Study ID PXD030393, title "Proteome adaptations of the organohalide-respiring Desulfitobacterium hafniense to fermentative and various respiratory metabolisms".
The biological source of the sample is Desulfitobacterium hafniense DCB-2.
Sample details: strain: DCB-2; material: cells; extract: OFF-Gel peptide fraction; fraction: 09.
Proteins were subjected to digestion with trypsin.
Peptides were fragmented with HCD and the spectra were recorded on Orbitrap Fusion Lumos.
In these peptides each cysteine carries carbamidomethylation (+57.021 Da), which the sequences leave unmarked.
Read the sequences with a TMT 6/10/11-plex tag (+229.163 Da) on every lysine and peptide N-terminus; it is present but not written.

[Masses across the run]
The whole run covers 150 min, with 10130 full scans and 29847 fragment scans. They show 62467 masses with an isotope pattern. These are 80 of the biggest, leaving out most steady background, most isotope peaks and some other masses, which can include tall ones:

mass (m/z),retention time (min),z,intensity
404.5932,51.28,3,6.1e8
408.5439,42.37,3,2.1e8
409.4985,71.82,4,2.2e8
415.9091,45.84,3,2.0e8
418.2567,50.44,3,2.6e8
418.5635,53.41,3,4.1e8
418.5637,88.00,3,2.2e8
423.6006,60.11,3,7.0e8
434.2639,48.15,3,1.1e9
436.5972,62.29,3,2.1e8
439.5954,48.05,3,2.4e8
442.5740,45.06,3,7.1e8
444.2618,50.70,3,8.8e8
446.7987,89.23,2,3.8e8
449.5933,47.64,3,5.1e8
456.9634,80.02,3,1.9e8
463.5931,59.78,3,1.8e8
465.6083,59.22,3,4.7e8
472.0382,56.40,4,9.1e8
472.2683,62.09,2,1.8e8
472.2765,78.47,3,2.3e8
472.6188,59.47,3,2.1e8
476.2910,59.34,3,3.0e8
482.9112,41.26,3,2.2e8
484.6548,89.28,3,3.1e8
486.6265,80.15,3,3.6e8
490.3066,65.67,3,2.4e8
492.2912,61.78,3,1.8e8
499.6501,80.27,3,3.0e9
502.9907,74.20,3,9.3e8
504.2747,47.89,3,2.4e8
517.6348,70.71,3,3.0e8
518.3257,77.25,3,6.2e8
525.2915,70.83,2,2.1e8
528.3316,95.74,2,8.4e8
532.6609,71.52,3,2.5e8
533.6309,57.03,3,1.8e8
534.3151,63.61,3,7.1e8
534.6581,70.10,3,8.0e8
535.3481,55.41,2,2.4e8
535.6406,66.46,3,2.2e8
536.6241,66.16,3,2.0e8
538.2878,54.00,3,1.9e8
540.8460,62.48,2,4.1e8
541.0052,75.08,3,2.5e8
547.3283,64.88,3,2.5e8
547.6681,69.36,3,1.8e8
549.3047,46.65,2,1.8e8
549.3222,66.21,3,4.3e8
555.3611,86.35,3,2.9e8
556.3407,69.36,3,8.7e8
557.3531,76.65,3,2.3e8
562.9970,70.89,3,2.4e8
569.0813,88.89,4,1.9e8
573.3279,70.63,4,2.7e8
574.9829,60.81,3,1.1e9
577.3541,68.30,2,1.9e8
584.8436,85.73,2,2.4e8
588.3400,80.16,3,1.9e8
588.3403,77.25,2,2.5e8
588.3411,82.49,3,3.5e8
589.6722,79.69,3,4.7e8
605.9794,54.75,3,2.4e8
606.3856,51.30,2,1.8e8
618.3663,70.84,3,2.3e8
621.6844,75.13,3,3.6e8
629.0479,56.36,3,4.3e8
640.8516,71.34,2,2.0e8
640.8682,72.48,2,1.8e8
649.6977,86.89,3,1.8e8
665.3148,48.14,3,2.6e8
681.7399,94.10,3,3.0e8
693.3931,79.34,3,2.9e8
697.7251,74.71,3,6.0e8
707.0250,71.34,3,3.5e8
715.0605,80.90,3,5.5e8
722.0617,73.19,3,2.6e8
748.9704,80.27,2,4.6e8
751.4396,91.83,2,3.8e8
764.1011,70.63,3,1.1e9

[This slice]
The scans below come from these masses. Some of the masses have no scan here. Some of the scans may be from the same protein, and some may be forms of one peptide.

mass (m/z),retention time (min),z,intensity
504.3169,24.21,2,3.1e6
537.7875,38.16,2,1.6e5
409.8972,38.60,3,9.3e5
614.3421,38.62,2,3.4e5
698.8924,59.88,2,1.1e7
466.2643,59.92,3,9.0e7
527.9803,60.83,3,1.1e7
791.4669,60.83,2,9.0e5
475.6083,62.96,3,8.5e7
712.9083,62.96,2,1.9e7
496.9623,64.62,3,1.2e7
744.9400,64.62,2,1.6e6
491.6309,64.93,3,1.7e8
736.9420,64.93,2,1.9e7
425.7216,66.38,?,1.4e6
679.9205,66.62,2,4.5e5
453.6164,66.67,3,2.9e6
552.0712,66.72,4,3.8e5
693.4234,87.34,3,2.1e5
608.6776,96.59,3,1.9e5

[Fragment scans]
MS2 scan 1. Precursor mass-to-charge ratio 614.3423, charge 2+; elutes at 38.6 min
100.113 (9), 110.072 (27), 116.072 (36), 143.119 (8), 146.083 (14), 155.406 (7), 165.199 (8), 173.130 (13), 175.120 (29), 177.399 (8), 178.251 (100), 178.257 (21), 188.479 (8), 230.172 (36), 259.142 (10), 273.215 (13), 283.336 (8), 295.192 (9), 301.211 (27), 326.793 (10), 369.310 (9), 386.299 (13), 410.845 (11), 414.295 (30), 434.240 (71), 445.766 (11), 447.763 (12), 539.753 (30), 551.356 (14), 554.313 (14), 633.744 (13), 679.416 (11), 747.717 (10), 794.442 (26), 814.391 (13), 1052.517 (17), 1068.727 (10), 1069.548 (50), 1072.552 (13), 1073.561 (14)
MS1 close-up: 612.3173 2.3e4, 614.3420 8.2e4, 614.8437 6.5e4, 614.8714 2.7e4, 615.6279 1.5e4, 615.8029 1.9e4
Peak labels: 110.072 (Imm-H) | 175.120 (y1) | 230.172 (intact tag) | 259.142 (y2-NH3) | 273.215 (a1) | 301.211 (b1) | 386.299 (a2) | 414.295 (b2) | 434.240 (y4) | 551.356 (b3) | 679.416 (b4) | 794.442 (b5) | 814.391 (y7)
Best hit: ALHQDGTTR
ID confidence: 99%
Protein: Transcriptional regulator, HxlR family (Dhaf_0014, B8FXX8)

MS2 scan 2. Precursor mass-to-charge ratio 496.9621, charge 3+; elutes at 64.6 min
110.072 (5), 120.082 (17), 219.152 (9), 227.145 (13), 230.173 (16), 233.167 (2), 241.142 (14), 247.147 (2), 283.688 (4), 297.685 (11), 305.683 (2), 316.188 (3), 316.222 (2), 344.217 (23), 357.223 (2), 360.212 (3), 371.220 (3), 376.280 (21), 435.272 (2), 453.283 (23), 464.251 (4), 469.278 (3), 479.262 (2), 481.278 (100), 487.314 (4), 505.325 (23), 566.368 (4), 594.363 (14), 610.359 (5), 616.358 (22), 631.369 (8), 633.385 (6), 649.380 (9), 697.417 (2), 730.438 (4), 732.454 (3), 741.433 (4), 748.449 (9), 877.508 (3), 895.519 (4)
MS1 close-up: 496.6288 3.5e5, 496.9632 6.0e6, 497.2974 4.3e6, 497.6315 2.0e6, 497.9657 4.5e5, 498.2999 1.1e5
Peak labels: nothing assigned
Best hit: unassigned

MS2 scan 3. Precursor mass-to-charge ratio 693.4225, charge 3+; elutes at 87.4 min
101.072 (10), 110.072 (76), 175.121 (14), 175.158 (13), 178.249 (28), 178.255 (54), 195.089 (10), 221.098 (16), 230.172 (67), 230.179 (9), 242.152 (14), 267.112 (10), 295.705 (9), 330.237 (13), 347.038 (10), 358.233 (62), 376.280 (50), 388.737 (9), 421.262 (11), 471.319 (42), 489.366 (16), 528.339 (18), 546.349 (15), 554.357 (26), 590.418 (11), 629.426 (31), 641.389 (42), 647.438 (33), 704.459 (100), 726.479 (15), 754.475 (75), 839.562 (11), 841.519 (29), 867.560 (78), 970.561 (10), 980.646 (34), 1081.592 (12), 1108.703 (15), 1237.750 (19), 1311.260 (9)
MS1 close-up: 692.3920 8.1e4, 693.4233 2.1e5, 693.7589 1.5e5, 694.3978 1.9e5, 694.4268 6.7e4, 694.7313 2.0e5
Peak labels: 101.072 (Imm-Q) | 110.072 (Imm-H) | 195.089 (internal HG) | 230.172 (intact tag) | 242.152 (internal IQ) | 267.112 (internal EH) | 376.280 (y1) | 421.262 (y6 2+) | 489.366 (y2) | 554.357 (b3) | 590.418 (y3) | 629.426 (y4-H2O) | 641.389 (b4) | 647.438 (y4) | 704.459 (y5) | 726.479 (a5) | 754.475 (b5) | 839.562 (a6) | 841.519 (y6) | 867.560 (b6) | 970.561 (y7) | 980.646 (b7) | 1081.592 (y8-NH3) | 1108.703 (b8) | 1237.750 (b9)
Best hit: PVQSLIIQEHGGTLK
ID confidence: 99%
Protein: Altronate dehydratase (Dhaf_3275, B8G2E3)

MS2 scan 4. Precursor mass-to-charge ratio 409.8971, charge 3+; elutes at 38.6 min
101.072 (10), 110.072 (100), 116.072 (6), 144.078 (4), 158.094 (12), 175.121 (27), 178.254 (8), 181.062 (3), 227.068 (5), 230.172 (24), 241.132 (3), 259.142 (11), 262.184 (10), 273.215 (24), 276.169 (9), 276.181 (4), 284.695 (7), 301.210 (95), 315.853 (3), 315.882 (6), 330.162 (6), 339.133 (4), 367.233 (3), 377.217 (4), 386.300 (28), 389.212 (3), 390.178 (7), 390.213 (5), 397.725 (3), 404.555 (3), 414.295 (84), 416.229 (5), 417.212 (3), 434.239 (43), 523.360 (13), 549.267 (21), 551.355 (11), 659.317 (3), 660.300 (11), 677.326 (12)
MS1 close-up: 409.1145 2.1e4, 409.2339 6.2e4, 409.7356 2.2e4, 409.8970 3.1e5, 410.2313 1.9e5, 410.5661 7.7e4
The same neutral mass as scan 1, at another charge and at about the same time. The peaks in common include scan 1's b1, b2, b3, y1 and y4.
Peak labels: 101.072 (Imm-Q) | 110.072 (Imm-H) | 158.094 (y1-NH3) | 175.121 (y1) | 230.172 (intact tag) | 259.142 (y2-NH3) | 273.215 (a1) | 276.169 (y2) | 276.181 (b3 2+) | 301.210 (b1) | 330.162 (y6-H2O 2+) | 377.217 (y3) | 386.300 (a2) | 389.212 (b5-NH3 2+) | 397.725 (b5 2+) | 414.295 (b2) | 416.229 (y4-H2O) | 417.212 (y4-NH3) | 434.239 (y4) | 523.360 (a3) | 549.267 (y5) | 551.355 (b3) | 659.317 (y6-H2O) | 660.300 (y6-NH3) | 677.326 (y6)
Best hit: ALHQDGTTR
ID confidence: 99%
Protein: Transcriptional regulator, HxlR family (Dhaf_0014, B8FXX8)

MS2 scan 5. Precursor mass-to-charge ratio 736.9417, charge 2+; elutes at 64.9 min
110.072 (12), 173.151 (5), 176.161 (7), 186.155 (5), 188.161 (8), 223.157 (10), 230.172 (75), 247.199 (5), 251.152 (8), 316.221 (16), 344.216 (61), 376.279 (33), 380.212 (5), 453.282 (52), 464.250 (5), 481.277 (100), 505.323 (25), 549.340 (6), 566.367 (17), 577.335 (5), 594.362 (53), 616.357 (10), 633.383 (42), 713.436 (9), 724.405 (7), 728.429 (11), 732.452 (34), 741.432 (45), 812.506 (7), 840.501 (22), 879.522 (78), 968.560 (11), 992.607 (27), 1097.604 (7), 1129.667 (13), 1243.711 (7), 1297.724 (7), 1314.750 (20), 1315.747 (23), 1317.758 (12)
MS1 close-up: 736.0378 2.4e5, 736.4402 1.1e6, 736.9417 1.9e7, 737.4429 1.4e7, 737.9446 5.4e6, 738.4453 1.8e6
Peak labels: 110.072 (Imm-H) | 223.157 (internal HI-CO) | 230.172 (intact tag) | 251.152 (internal HI) | 316.221 (a1) | 344.216 (b1) | 376.279 (y1) | 453.282 (a2) | 464.250 (b2-NH3) | 481.277 (b2) | 505.323 (y2) | 566.367 (a3) | 577.335 (b3-NH3) | 594.362 (b3) | 616.357 (y3-NH3) | 633.383 (y3) | 713.436 (a4) | 724.405 (b4-NH3) | 728.429 (p-NH3 2+) | 732.452 (y4) | 741.432 (b4) | 812.506 (a5) | 840.501 (b5) | 879.522 (y5) | 968.560 (b6) | 992.607 (y6) | 1097.604 (b7) | 1129.667 (y7)
Best hit: NHIFVQEK
ID confidence: 99%
Protein: CRISPR-associated protein, CT1132 family (Dhaf_3938, B8FSG4)

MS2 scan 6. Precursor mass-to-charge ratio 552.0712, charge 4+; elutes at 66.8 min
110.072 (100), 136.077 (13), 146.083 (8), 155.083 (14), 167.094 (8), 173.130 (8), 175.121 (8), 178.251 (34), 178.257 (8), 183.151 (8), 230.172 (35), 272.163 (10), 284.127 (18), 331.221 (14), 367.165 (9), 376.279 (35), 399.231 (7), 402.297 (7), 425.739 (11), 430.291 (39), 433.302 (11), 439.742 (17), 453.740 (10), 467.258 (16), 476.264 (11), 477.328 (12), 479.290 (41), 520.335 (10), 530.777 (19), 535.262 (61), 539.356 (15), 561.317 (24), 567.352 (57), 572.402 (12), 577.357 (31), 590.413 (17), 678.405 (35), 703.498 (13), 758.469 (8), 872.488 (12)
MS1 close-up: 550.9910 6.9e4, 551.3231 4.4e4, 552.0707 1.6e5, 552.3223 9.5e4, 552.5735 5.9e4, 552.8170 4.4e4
Peak labels: 110.072 (Imm-H) | 155.083 (internal PG) | 230.172 (intact tag) | 272.163 (internal TVA) | 284.127 (internal PGE) | 331.221 (b1) | 376.279 (y1) | 399.231 (y6-H2O 2+) | 402.297 (a2) | 425.739 (b6 2+) | 430.291 (b2) | 433.302 (y2) | 467.258 (b7-H2O 2+) | 476.264 (b7 2+) | 520.335 (y3) | 539.356 (a3) | 561.317 (b9 2+) | 567.352 (b3) | 577.357 (y4) | 678.405 (y5) | 872.488 (y7)
Best hit: TVHPGETVALVGHTGSGK
ID confidence: 99%
Protein: ABC transporter related (Dhaf_2848, B8FXF2)

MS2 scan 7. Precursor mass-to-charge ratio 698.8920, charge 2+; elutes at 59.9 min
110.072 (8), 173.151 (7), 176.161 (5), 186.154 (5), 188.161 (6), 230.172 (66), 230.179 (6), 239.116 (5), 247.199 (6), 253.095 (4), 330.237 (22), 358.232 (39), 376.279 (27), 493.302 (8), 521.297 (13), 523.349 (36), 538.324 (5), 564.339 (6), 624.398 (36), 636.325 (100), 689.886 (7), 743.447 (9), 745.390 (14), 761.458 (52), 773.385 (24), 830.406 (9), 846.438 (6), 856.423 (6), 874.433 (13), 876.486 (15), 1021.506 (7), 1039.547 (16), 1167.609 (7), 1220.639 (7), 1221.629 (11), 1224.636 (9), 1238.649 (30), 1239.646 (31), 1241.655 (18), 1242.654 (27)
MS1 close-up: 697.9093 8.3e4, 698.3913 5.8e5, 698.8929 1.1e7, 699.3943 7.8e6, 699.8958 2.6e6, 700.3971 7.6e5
Peak labels: 110.072 (Imm-H) | 230.172 (intact tag) | 239.116 (internal HT) | 253.095 (internal DH) | 330.237 (a1) | 358.232 (b1) | 376.279 (y1) | 493.302 (a2) | 521.297 (b2) | 523.349 (y2) | 624.398 (y3) | 636.325 (b3) | 689.886 (p-H2O 2+) | 743.447 (y4-H2O) | 745.390 (a4) | 761.458 (y4) | 773.385 (b4) | 846.438 (a5) | 856.423 (b5-H2O) | 874.433 (b5) | 876.486 (y5) | 1021.506 (b6) | 1039.547 (y6)
Best hit: QYDHTFK
ID confidence: 99%
Protein: Isocitrate dehydrogenase [NADP] (Dhaf_1523, B8FP50)

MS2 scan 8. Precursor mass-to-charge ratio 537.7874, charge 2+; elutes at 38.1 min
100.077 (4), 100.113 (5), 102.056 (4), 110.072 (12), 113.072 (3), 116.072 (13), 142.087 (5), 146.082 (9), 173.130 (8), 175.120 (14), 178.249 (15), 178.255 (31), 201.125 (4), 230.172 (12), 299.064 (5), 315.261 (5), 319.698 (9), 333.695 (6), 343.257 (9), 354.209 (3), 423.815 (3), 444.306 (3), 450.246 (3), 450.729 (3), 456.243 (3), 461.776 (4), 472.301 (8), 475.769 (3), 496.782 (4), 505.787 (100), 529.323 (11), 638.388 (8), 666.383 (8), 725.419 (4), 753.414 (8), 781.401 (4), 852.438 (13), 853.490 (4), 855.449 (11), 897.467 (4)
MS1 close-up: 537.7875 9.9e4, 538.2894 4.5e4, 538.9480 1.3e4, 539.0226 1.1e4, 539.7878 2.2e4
Peak labels: 102.056 (Imm-E) | 110.072 (Imm-H) | 175.120 (y1) | 230.172 (intact tag) | 315.261 (a1) | 333.695 (b4 2+) | 343.257 (b1) | 444.306 (a2) | 450.729 (b6 2+) | 472.301 (b2) | 505.787 (p-CH4SO 2+) | 529.323 (b3) | 638.388 (a4) | 666.383 (b4) | 725.419 (a5) | 753.414 (b5)
Best hit: LEGHSM[Oxidation]R
ID confidence: 99%
Protein: Uncharacterized protein (Dhaf_3103, B8G065)

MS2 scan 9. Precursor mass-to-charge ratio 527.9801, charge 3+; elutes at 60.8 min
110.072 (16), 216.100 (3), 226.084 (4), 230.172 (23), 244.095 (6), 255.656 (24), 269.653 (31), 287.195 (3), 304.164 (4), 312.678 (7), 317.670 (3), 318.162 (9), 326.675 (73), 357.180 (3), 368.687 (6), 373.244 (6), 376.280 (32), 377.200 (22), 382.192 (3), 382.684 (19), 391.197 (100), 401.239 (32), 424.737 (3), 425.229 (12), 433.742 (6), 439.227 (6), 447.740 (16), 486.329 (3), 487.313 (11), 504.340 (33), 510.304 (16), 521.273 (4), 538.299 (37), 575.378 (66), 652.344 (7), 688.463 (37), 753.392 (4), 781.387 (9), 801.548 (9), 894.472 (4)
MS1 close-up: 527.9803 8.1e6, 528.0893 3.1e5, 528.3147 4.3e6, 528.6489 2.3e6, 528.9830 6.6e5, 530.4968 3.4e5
Peak labels: 110.072 (Imm-H) | 216.100 (internal NE-CO) | 226.084 (internal NE-H2O) | 230.172 (intact tag) | 244.095 (internal NE) | 269.653 (b3 2+) | 287.195 (b1) | 317.670 (b4-H2O 2+) | 318.162 (b4-NH3 2+) | 326.675 (b4 2+) | 357.180 (internal NEL) | 373.244 (a2) | 376.280 (y1) | 382.192 (b5-H2O 2+) | 382.684 (b5-NH3 2+) | 391.197 (b5 2+) | 401.239 (b2) | 439.227 (b6-NH3 2+) | 447.740 (b6 2+) | 486.329 (y2-H2O) | 487.313 (y2-NH3) | 504.340 (y2) | 510.304 (a3) | 521.273 (b3-NH3) | 538.299 (b3) | 575.378 (y3) | 652.344 (b4) | 688.463 (y4) | 753.392 (a5) | 781.387 (b5) | 801.548 (y5) | 894.472 (b6)
Best hit: GNHNELLAQK
ID confidence: 99%
Protein: ABC transporter related (Dhaf_2848, B8FXF2)

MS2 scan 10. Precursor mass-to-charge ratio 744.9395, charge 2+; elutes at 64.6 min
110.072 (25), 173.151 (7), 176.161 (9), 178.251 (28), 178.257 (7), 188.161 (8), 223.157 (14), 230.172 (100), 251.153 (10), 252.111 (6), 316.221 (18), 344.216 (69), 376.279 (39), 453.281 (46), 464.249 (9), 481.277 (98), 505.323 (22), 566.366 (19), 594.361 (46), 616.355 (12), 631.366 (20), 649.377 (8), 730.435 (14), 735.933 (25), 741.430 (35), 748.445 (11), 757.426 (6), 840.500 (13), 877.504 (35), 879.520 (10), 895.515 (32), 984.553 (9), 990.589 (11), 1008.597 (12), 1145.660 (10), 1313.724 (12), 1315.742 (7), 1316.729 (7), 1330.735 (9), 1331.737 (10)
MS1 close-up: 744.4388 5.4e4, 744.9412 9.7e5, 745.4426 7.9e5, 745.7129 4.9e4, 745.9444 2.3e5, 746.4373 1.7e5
Peak labels: nothing assigned
Best hit: unassigned

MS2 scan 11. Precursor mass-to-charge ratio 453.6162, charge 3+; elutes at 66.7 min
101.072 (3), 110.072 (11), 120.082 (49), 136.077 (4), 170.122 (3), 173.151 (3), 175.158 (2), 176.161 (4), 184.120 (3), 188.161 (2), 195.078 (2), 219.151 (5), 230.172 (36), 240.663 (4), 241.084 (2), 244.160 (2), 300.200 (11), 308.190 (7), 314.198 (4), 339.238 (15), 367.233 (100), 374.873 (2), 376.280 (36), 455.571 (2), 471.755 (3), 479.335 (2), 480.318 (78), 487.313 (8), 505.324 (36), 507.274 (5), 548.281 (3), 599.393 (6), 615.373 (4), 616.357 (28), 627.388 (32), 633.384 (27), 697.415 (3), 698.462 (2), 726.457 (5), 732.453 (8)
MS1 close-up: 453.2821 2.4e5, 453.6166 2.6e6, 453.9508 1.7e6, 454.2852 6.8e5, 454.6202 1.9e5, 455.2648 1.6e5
Against scan 5, this peptide measures about 114.04 Da lighter. Shared peaks include scan 5's y1, y2, y3 and y4. Moved by the same mass: scan 5's b2 to 367.233 (b1 here), b3 to 480.318 (b2 here), b4 to 627.388 (b3 here), b5 to 726.457 (b4 here).
Peak labels: 101.072 (Imm-Q) | 110.072 (Imm-H) | 120.082 (Imm-F) | 184.120 (b1 2+) | 230.172 (intact tag) | 240.663 (b2 2+) | 244.160 (y2-H2O 2+) | 308.190 (y3-H2O 2+) | 314.198 (b3 2+) | 339.238 (a1) | 367.233 (b1) | 376.280 (y1) | 480.318 (b2) | 487.313 (y2-H2O) | 505.324 (y2) | 599.393 (a3) | 615.373 (y3-H2O) | 616.357 (y3-NH3) | 627.388 (b3) | 633.384 (y3) | 698.462 (a4) | 726.457 (b4) | 732.453 (y4)
Best hit: HIFVQEK
ID confidence: 99%
Protein: CRISPR-associated protein, CT1132 family (Dhaf_3938, B8FSG4)

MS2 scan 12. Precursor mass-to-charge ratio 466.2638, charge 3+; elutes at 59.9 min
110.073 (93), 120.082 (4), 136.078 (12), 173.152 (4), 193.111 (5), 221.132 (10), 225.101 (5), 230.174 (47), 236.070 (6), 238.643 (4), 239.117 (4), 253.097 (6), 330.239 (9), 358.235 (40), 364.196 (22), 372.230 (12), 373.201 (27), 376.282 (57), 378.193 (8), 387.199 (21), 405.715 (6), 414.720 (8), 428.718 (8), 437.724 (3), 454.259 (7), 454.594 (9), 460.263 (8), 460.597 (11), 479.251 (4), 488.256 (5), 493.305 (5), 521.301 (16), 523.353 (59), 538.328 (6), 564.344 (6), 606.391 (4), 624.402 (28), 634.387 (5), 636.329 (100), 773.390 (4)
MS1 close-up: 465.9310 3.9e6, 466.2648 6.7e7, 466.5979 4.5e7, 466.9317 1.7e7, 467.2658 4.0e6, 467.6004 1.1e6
The same neutral mass as scan 7, in a different charge state and at about the same time. Shared peaks include scan 7's b1, b2, b3, b4, y1, y2 and y3.
Peak labels: 110.073 (Imm-H) | 120.082 (Imm-F) | 136.078 (Imm-Y) | 225.101 (internal DH-CO) | 230.174 (intact tag) | 239.117 (internal HT) | 253.097 (internal DH) | 330.239 (a1) | 358.235 (b1) | 372.230 (y4-H2O 2+) | 376.282 (y1) | 378.193 (b4-H2O 2+) | 387.199 (b4 2+) | 428.718 (b5-H2O 2+) | 437.724 (b5 2+) | 460.263 (p-H2O 3+) | 460.597 (p-H2O 3+ 13C) | 493.305 (a2) | 521.301 (b2) | 523.353 (y2) | 606.391 (y3-H2O) | 624.402 (y3) | 636.329 (b3) | 773.390 (b4)
Best hit: QYDHTFK
ID confidence: 99%
Protein: Isocitrate dehydrogenase [NADP] (Dhaf_1523, B8FP50)

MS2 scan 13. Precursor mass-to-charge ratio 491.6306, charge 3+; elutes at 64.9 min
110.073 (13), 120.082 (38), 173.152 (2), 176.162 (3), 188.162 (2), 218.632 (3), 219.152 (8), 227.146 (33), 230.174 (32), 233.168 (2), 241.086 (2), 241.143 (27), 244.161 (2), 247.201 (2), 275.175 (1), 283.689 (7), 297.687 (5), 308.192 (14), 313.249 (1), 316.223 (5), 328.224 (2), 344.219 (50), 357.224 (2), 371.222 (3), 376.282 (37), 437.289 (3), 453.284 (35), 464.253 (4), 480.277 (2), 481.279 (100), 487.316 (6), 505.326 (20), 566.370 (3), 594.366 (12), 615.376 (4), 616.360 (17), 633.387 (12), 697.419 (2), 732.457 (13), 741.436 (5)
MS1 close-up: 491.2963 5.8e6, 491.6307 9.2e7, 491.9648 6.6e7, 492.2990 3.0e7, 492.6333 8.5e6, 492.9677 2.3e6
Same neutral mass as scan 5, at another charge and at about the same time. Shared peaks include scan 5's b1, b2, b3, b4, y1, y2, y3 and y4.
Peak labels: 110.073 (Imm-H) | 120.082 (Imm-F) | 230.174 (intact tag) | 241.143 (b2 2+) | 244.161 (y2-H2O 2+) | 297.687 (b3 2+) | 308.192 (y3-H2O 2+) | 316.223 (a1) | 344.219 (b1) | 371.222 (b4 2+) | 376.282 (y1) | 453.284 (a2) | 464.253 (b2-NH3) | 481.279 (b2) | 487.316 (y2-H2O) | 505.326 (y2) | 566.370 (a3) | 594.366 (b3) | 615.376 (y3-H2O) | 616.360 (y3-NH3) | 633.387 (y3) | 732.457 (y4) | 741.436 (b4)
Best hit: NHIFVQEK
ID confidence: 99%
Protein: CRISPR-associated protein, CT1132 family (Dhaf_3938, B8FSG4)

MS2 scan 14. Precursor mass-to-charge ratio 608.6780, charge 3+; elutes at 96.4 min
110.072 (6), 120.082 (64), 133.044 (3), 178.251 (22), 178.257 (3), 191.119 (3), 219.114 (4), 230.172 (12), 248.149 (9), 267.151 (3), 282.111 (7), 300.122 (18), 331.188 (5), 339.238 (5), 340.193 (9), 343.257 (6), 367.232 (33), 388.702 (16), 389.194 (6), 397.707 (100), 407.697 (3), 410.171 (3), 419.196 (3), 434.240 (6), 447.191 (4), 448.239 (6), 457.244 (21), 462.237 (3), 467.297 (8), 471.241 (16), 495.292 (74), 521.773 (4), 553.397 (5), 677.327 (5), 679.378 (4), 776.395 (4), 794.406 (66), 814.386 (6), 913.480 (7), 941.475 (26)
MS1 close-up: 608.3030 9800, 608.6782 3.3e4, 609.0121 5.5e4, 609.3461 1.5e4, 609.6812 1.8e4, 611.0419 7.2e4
Peak labels: 110.072 (Imm-H) | 133.044 (Imm-C(cam)) | 230.172 (intact tag) | 343.257 (b1) | 407.697 (y7 2+) | 434.240 (y4) | 553.397 (b3) | 677.327 (y6) | 814.386 (y7)
Best hit: LPILCALHQDGTTR
ID confidence: 90%
Protein: Transcriptional regulator, HxlR family (Dhaf_0014, B8FXX8)

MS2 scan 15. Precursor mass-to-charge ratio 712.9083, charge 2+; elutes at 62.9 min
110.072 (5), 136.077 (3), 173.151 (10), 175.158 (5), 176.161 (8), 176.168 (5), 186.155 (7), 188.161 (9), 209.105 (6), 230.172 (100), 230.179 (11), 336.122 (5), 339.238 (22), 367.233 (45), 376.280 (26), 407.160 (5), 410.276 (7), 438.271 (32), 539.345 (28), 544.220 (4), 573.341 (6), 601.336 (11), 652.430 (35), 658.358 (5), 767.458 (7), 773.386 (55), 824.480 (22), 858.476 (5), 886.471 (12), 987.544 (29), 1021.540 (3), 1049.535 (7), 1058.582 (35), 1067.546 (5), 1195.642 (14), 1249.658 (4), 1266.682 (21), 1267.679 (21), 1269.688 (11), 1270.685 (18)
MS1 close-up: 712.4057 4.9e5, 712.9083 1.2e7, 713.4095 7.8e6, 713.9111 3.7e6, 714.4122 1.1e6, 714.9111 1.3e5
Peak labels: 110.072 (Imm-H) | 136.077 (Imm-Y) | 230.172 (intact tag) | 336.122 (internal YGD) | 339.238 (a1) | 367.233 (b1) | 376.280 (y1) | 407.160 (internal AYGD) | 410.276 (a2) | 438.271 (b2) | 539.345 (y2) | 573.341 (a3) | 601.336 (b3) | 652.430 (y3) | 658.358 (b4) | 767.458 (y4) | 773.386 (b5) | 824.480 (y5) | 858.476 (a6) | 886.471 (b6) | 987.544 (y6) | 1021.540 (a7) | 1049.535 (b7) | 1058.582 (y7)
Best hit: HAYGDIYK
ID confidence: 99%
Protein: Isocitrate dehydrogenase [NADP] (Dhaf_1523, B8FP50)

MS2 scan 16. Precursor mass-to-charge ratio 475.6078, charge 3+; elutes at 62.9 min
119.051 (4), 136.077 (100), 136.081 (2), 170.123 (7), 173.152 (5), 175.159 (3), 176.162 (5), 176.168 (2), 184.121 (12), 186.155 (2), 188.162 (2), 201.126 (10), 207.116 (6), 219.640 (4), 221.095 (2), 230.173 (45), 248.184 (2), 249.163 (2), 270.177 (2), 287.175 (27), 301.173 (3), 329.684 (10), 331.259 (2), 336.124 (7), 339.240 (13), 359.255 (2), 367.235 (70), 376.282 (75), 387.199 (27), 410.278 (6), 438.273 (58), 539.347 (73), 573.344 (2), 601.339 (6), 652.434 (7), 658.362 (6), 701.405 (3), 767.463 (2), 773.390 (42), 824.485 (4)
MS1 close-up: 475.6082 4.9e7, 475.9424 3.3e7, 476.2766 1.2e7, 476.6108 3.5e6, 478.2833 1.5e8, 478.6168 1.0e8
The same neutral mass as scan 15, at another charge and at about the same time. The peaks in common include scan 15's b3, b4, b5, y1, y2, y3, y4 and y5.
Peak labels: 136.077 (Imm-Y) | 184.121 (b1 2+) | 219.640 (b2 2+) | 221.095 (internal YG) | 230.173 (intact tag) | 270.177 (y2 2+) | 301.173 (b3 2+) | 329.684 (b4 2+) | 336.124 (internal YGD) | 339.240 (a1) | 359.255 (y1-NH3) | 367.235 (b1) | 376.282 (y1) | 387.199 (b5 2+) | 410.278 (a2) | 438.273 (b2) | 539.347 (y2) | 573.344 (a3) | 601.339 (b3) | 652.434 (y3) | 658.362 (b4) | 767.463 (y4) | 773.390 (b5) | 824.485 (y5)
Best hit: HAYGDIYK
ID confidence: 99%
Protein: Isocitrate dehydrogenase [NADP] (Dhaf_1523, B8FP50)

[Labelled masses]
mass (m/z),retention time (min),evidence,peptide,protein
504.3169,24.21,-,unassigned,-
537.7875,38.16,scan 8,LEGHSM[Oxidation]R,Uncharacterized protein (B8G065)
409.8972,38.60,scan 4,ALHQDGTTR,"Transcriptional regulator, HxlR family (B8FXX8)"
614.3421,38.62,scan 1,ALHQDGTTR,"Transcriptional regulator, HxlR family (B8FXX8)"
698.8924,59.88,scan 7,QYDHTFK,Isocitrate dehydrogenase [NADP] (B8FP50)
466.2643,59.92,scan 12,QYDHTFK,Isocitrate dehydrogenase [NADP] (B8FP50)
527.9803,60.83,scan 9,GNHNELLAQK,ABC transporter related (B8FXF2)
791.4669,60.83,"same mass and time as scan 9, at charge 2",GNHNELLAQK,ABC transporter related (B8FXF2)
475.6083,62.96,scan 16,HAYGDIYK,Isocitrate dehydrogenase [NADP] (B8FP50)
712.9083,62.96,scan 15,HAYGDIYK,Isocitrate dehydrogenase [NADP] (B8FP50)
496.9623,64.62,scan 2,unassigned,-
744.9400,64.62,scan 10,unassigned,-
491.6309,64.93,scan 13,NHIFVQEK,"CRISPR-associated protein, CT1132 family (B8FSG4)"
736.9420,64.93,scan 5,NHIFVQEK,"CRISPR-associated protein, CT1132 family (B8FSG4)"
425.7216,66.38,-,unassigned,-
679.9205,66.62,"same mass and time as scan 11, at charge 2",HIFVQEK,"CRISPR-associated protein, CT1132 family (B8FSG4)"
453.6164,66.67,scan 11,HIFVQEK,"CRISPR-associated protein, CT1132 family (B8FSG4)"
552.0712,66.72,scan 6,TVHPGETVALVGHTGSGK,ABC transporter related (B8FXF2)
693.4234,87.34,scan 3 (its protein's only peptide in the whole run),PVQSLIIQEHGGTLK,Altronate dehydratase (B8G2E3) (rests on one peptide)
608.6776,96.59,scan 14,LPILCALHQDGTTR,"Transcriptional regulator, HxlR family (B8FXX8)"

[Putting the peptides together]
- Scans 1, 4 and 14: 2 peptides of Transcriptional regulator, HxlR family (Dhaf_0014, B8FXX8). These scans cover residues 37-50 of its 121 residues.
- Scans 5, 11 and 13: 2 peptides of CRISPR-associated protein, CT1132 family (Dhaf_3938, B8FSG4). These scans cover residues 66-73 of its 316 residues.
- Scans 6 and 9: 2 peptides of ABC transporter related (Dhaf_2848, B8FXF2). These scans cover residues 386-403 and 580-589 of its 606 residues.
- Scans 7, 12, 15 and 16: 2 peptides of Isocitrate dehydrogenase [NADP] (Dhaf_1523, B8FP50). These scans cover residues 133-140 and 216-222 of its 403 residues.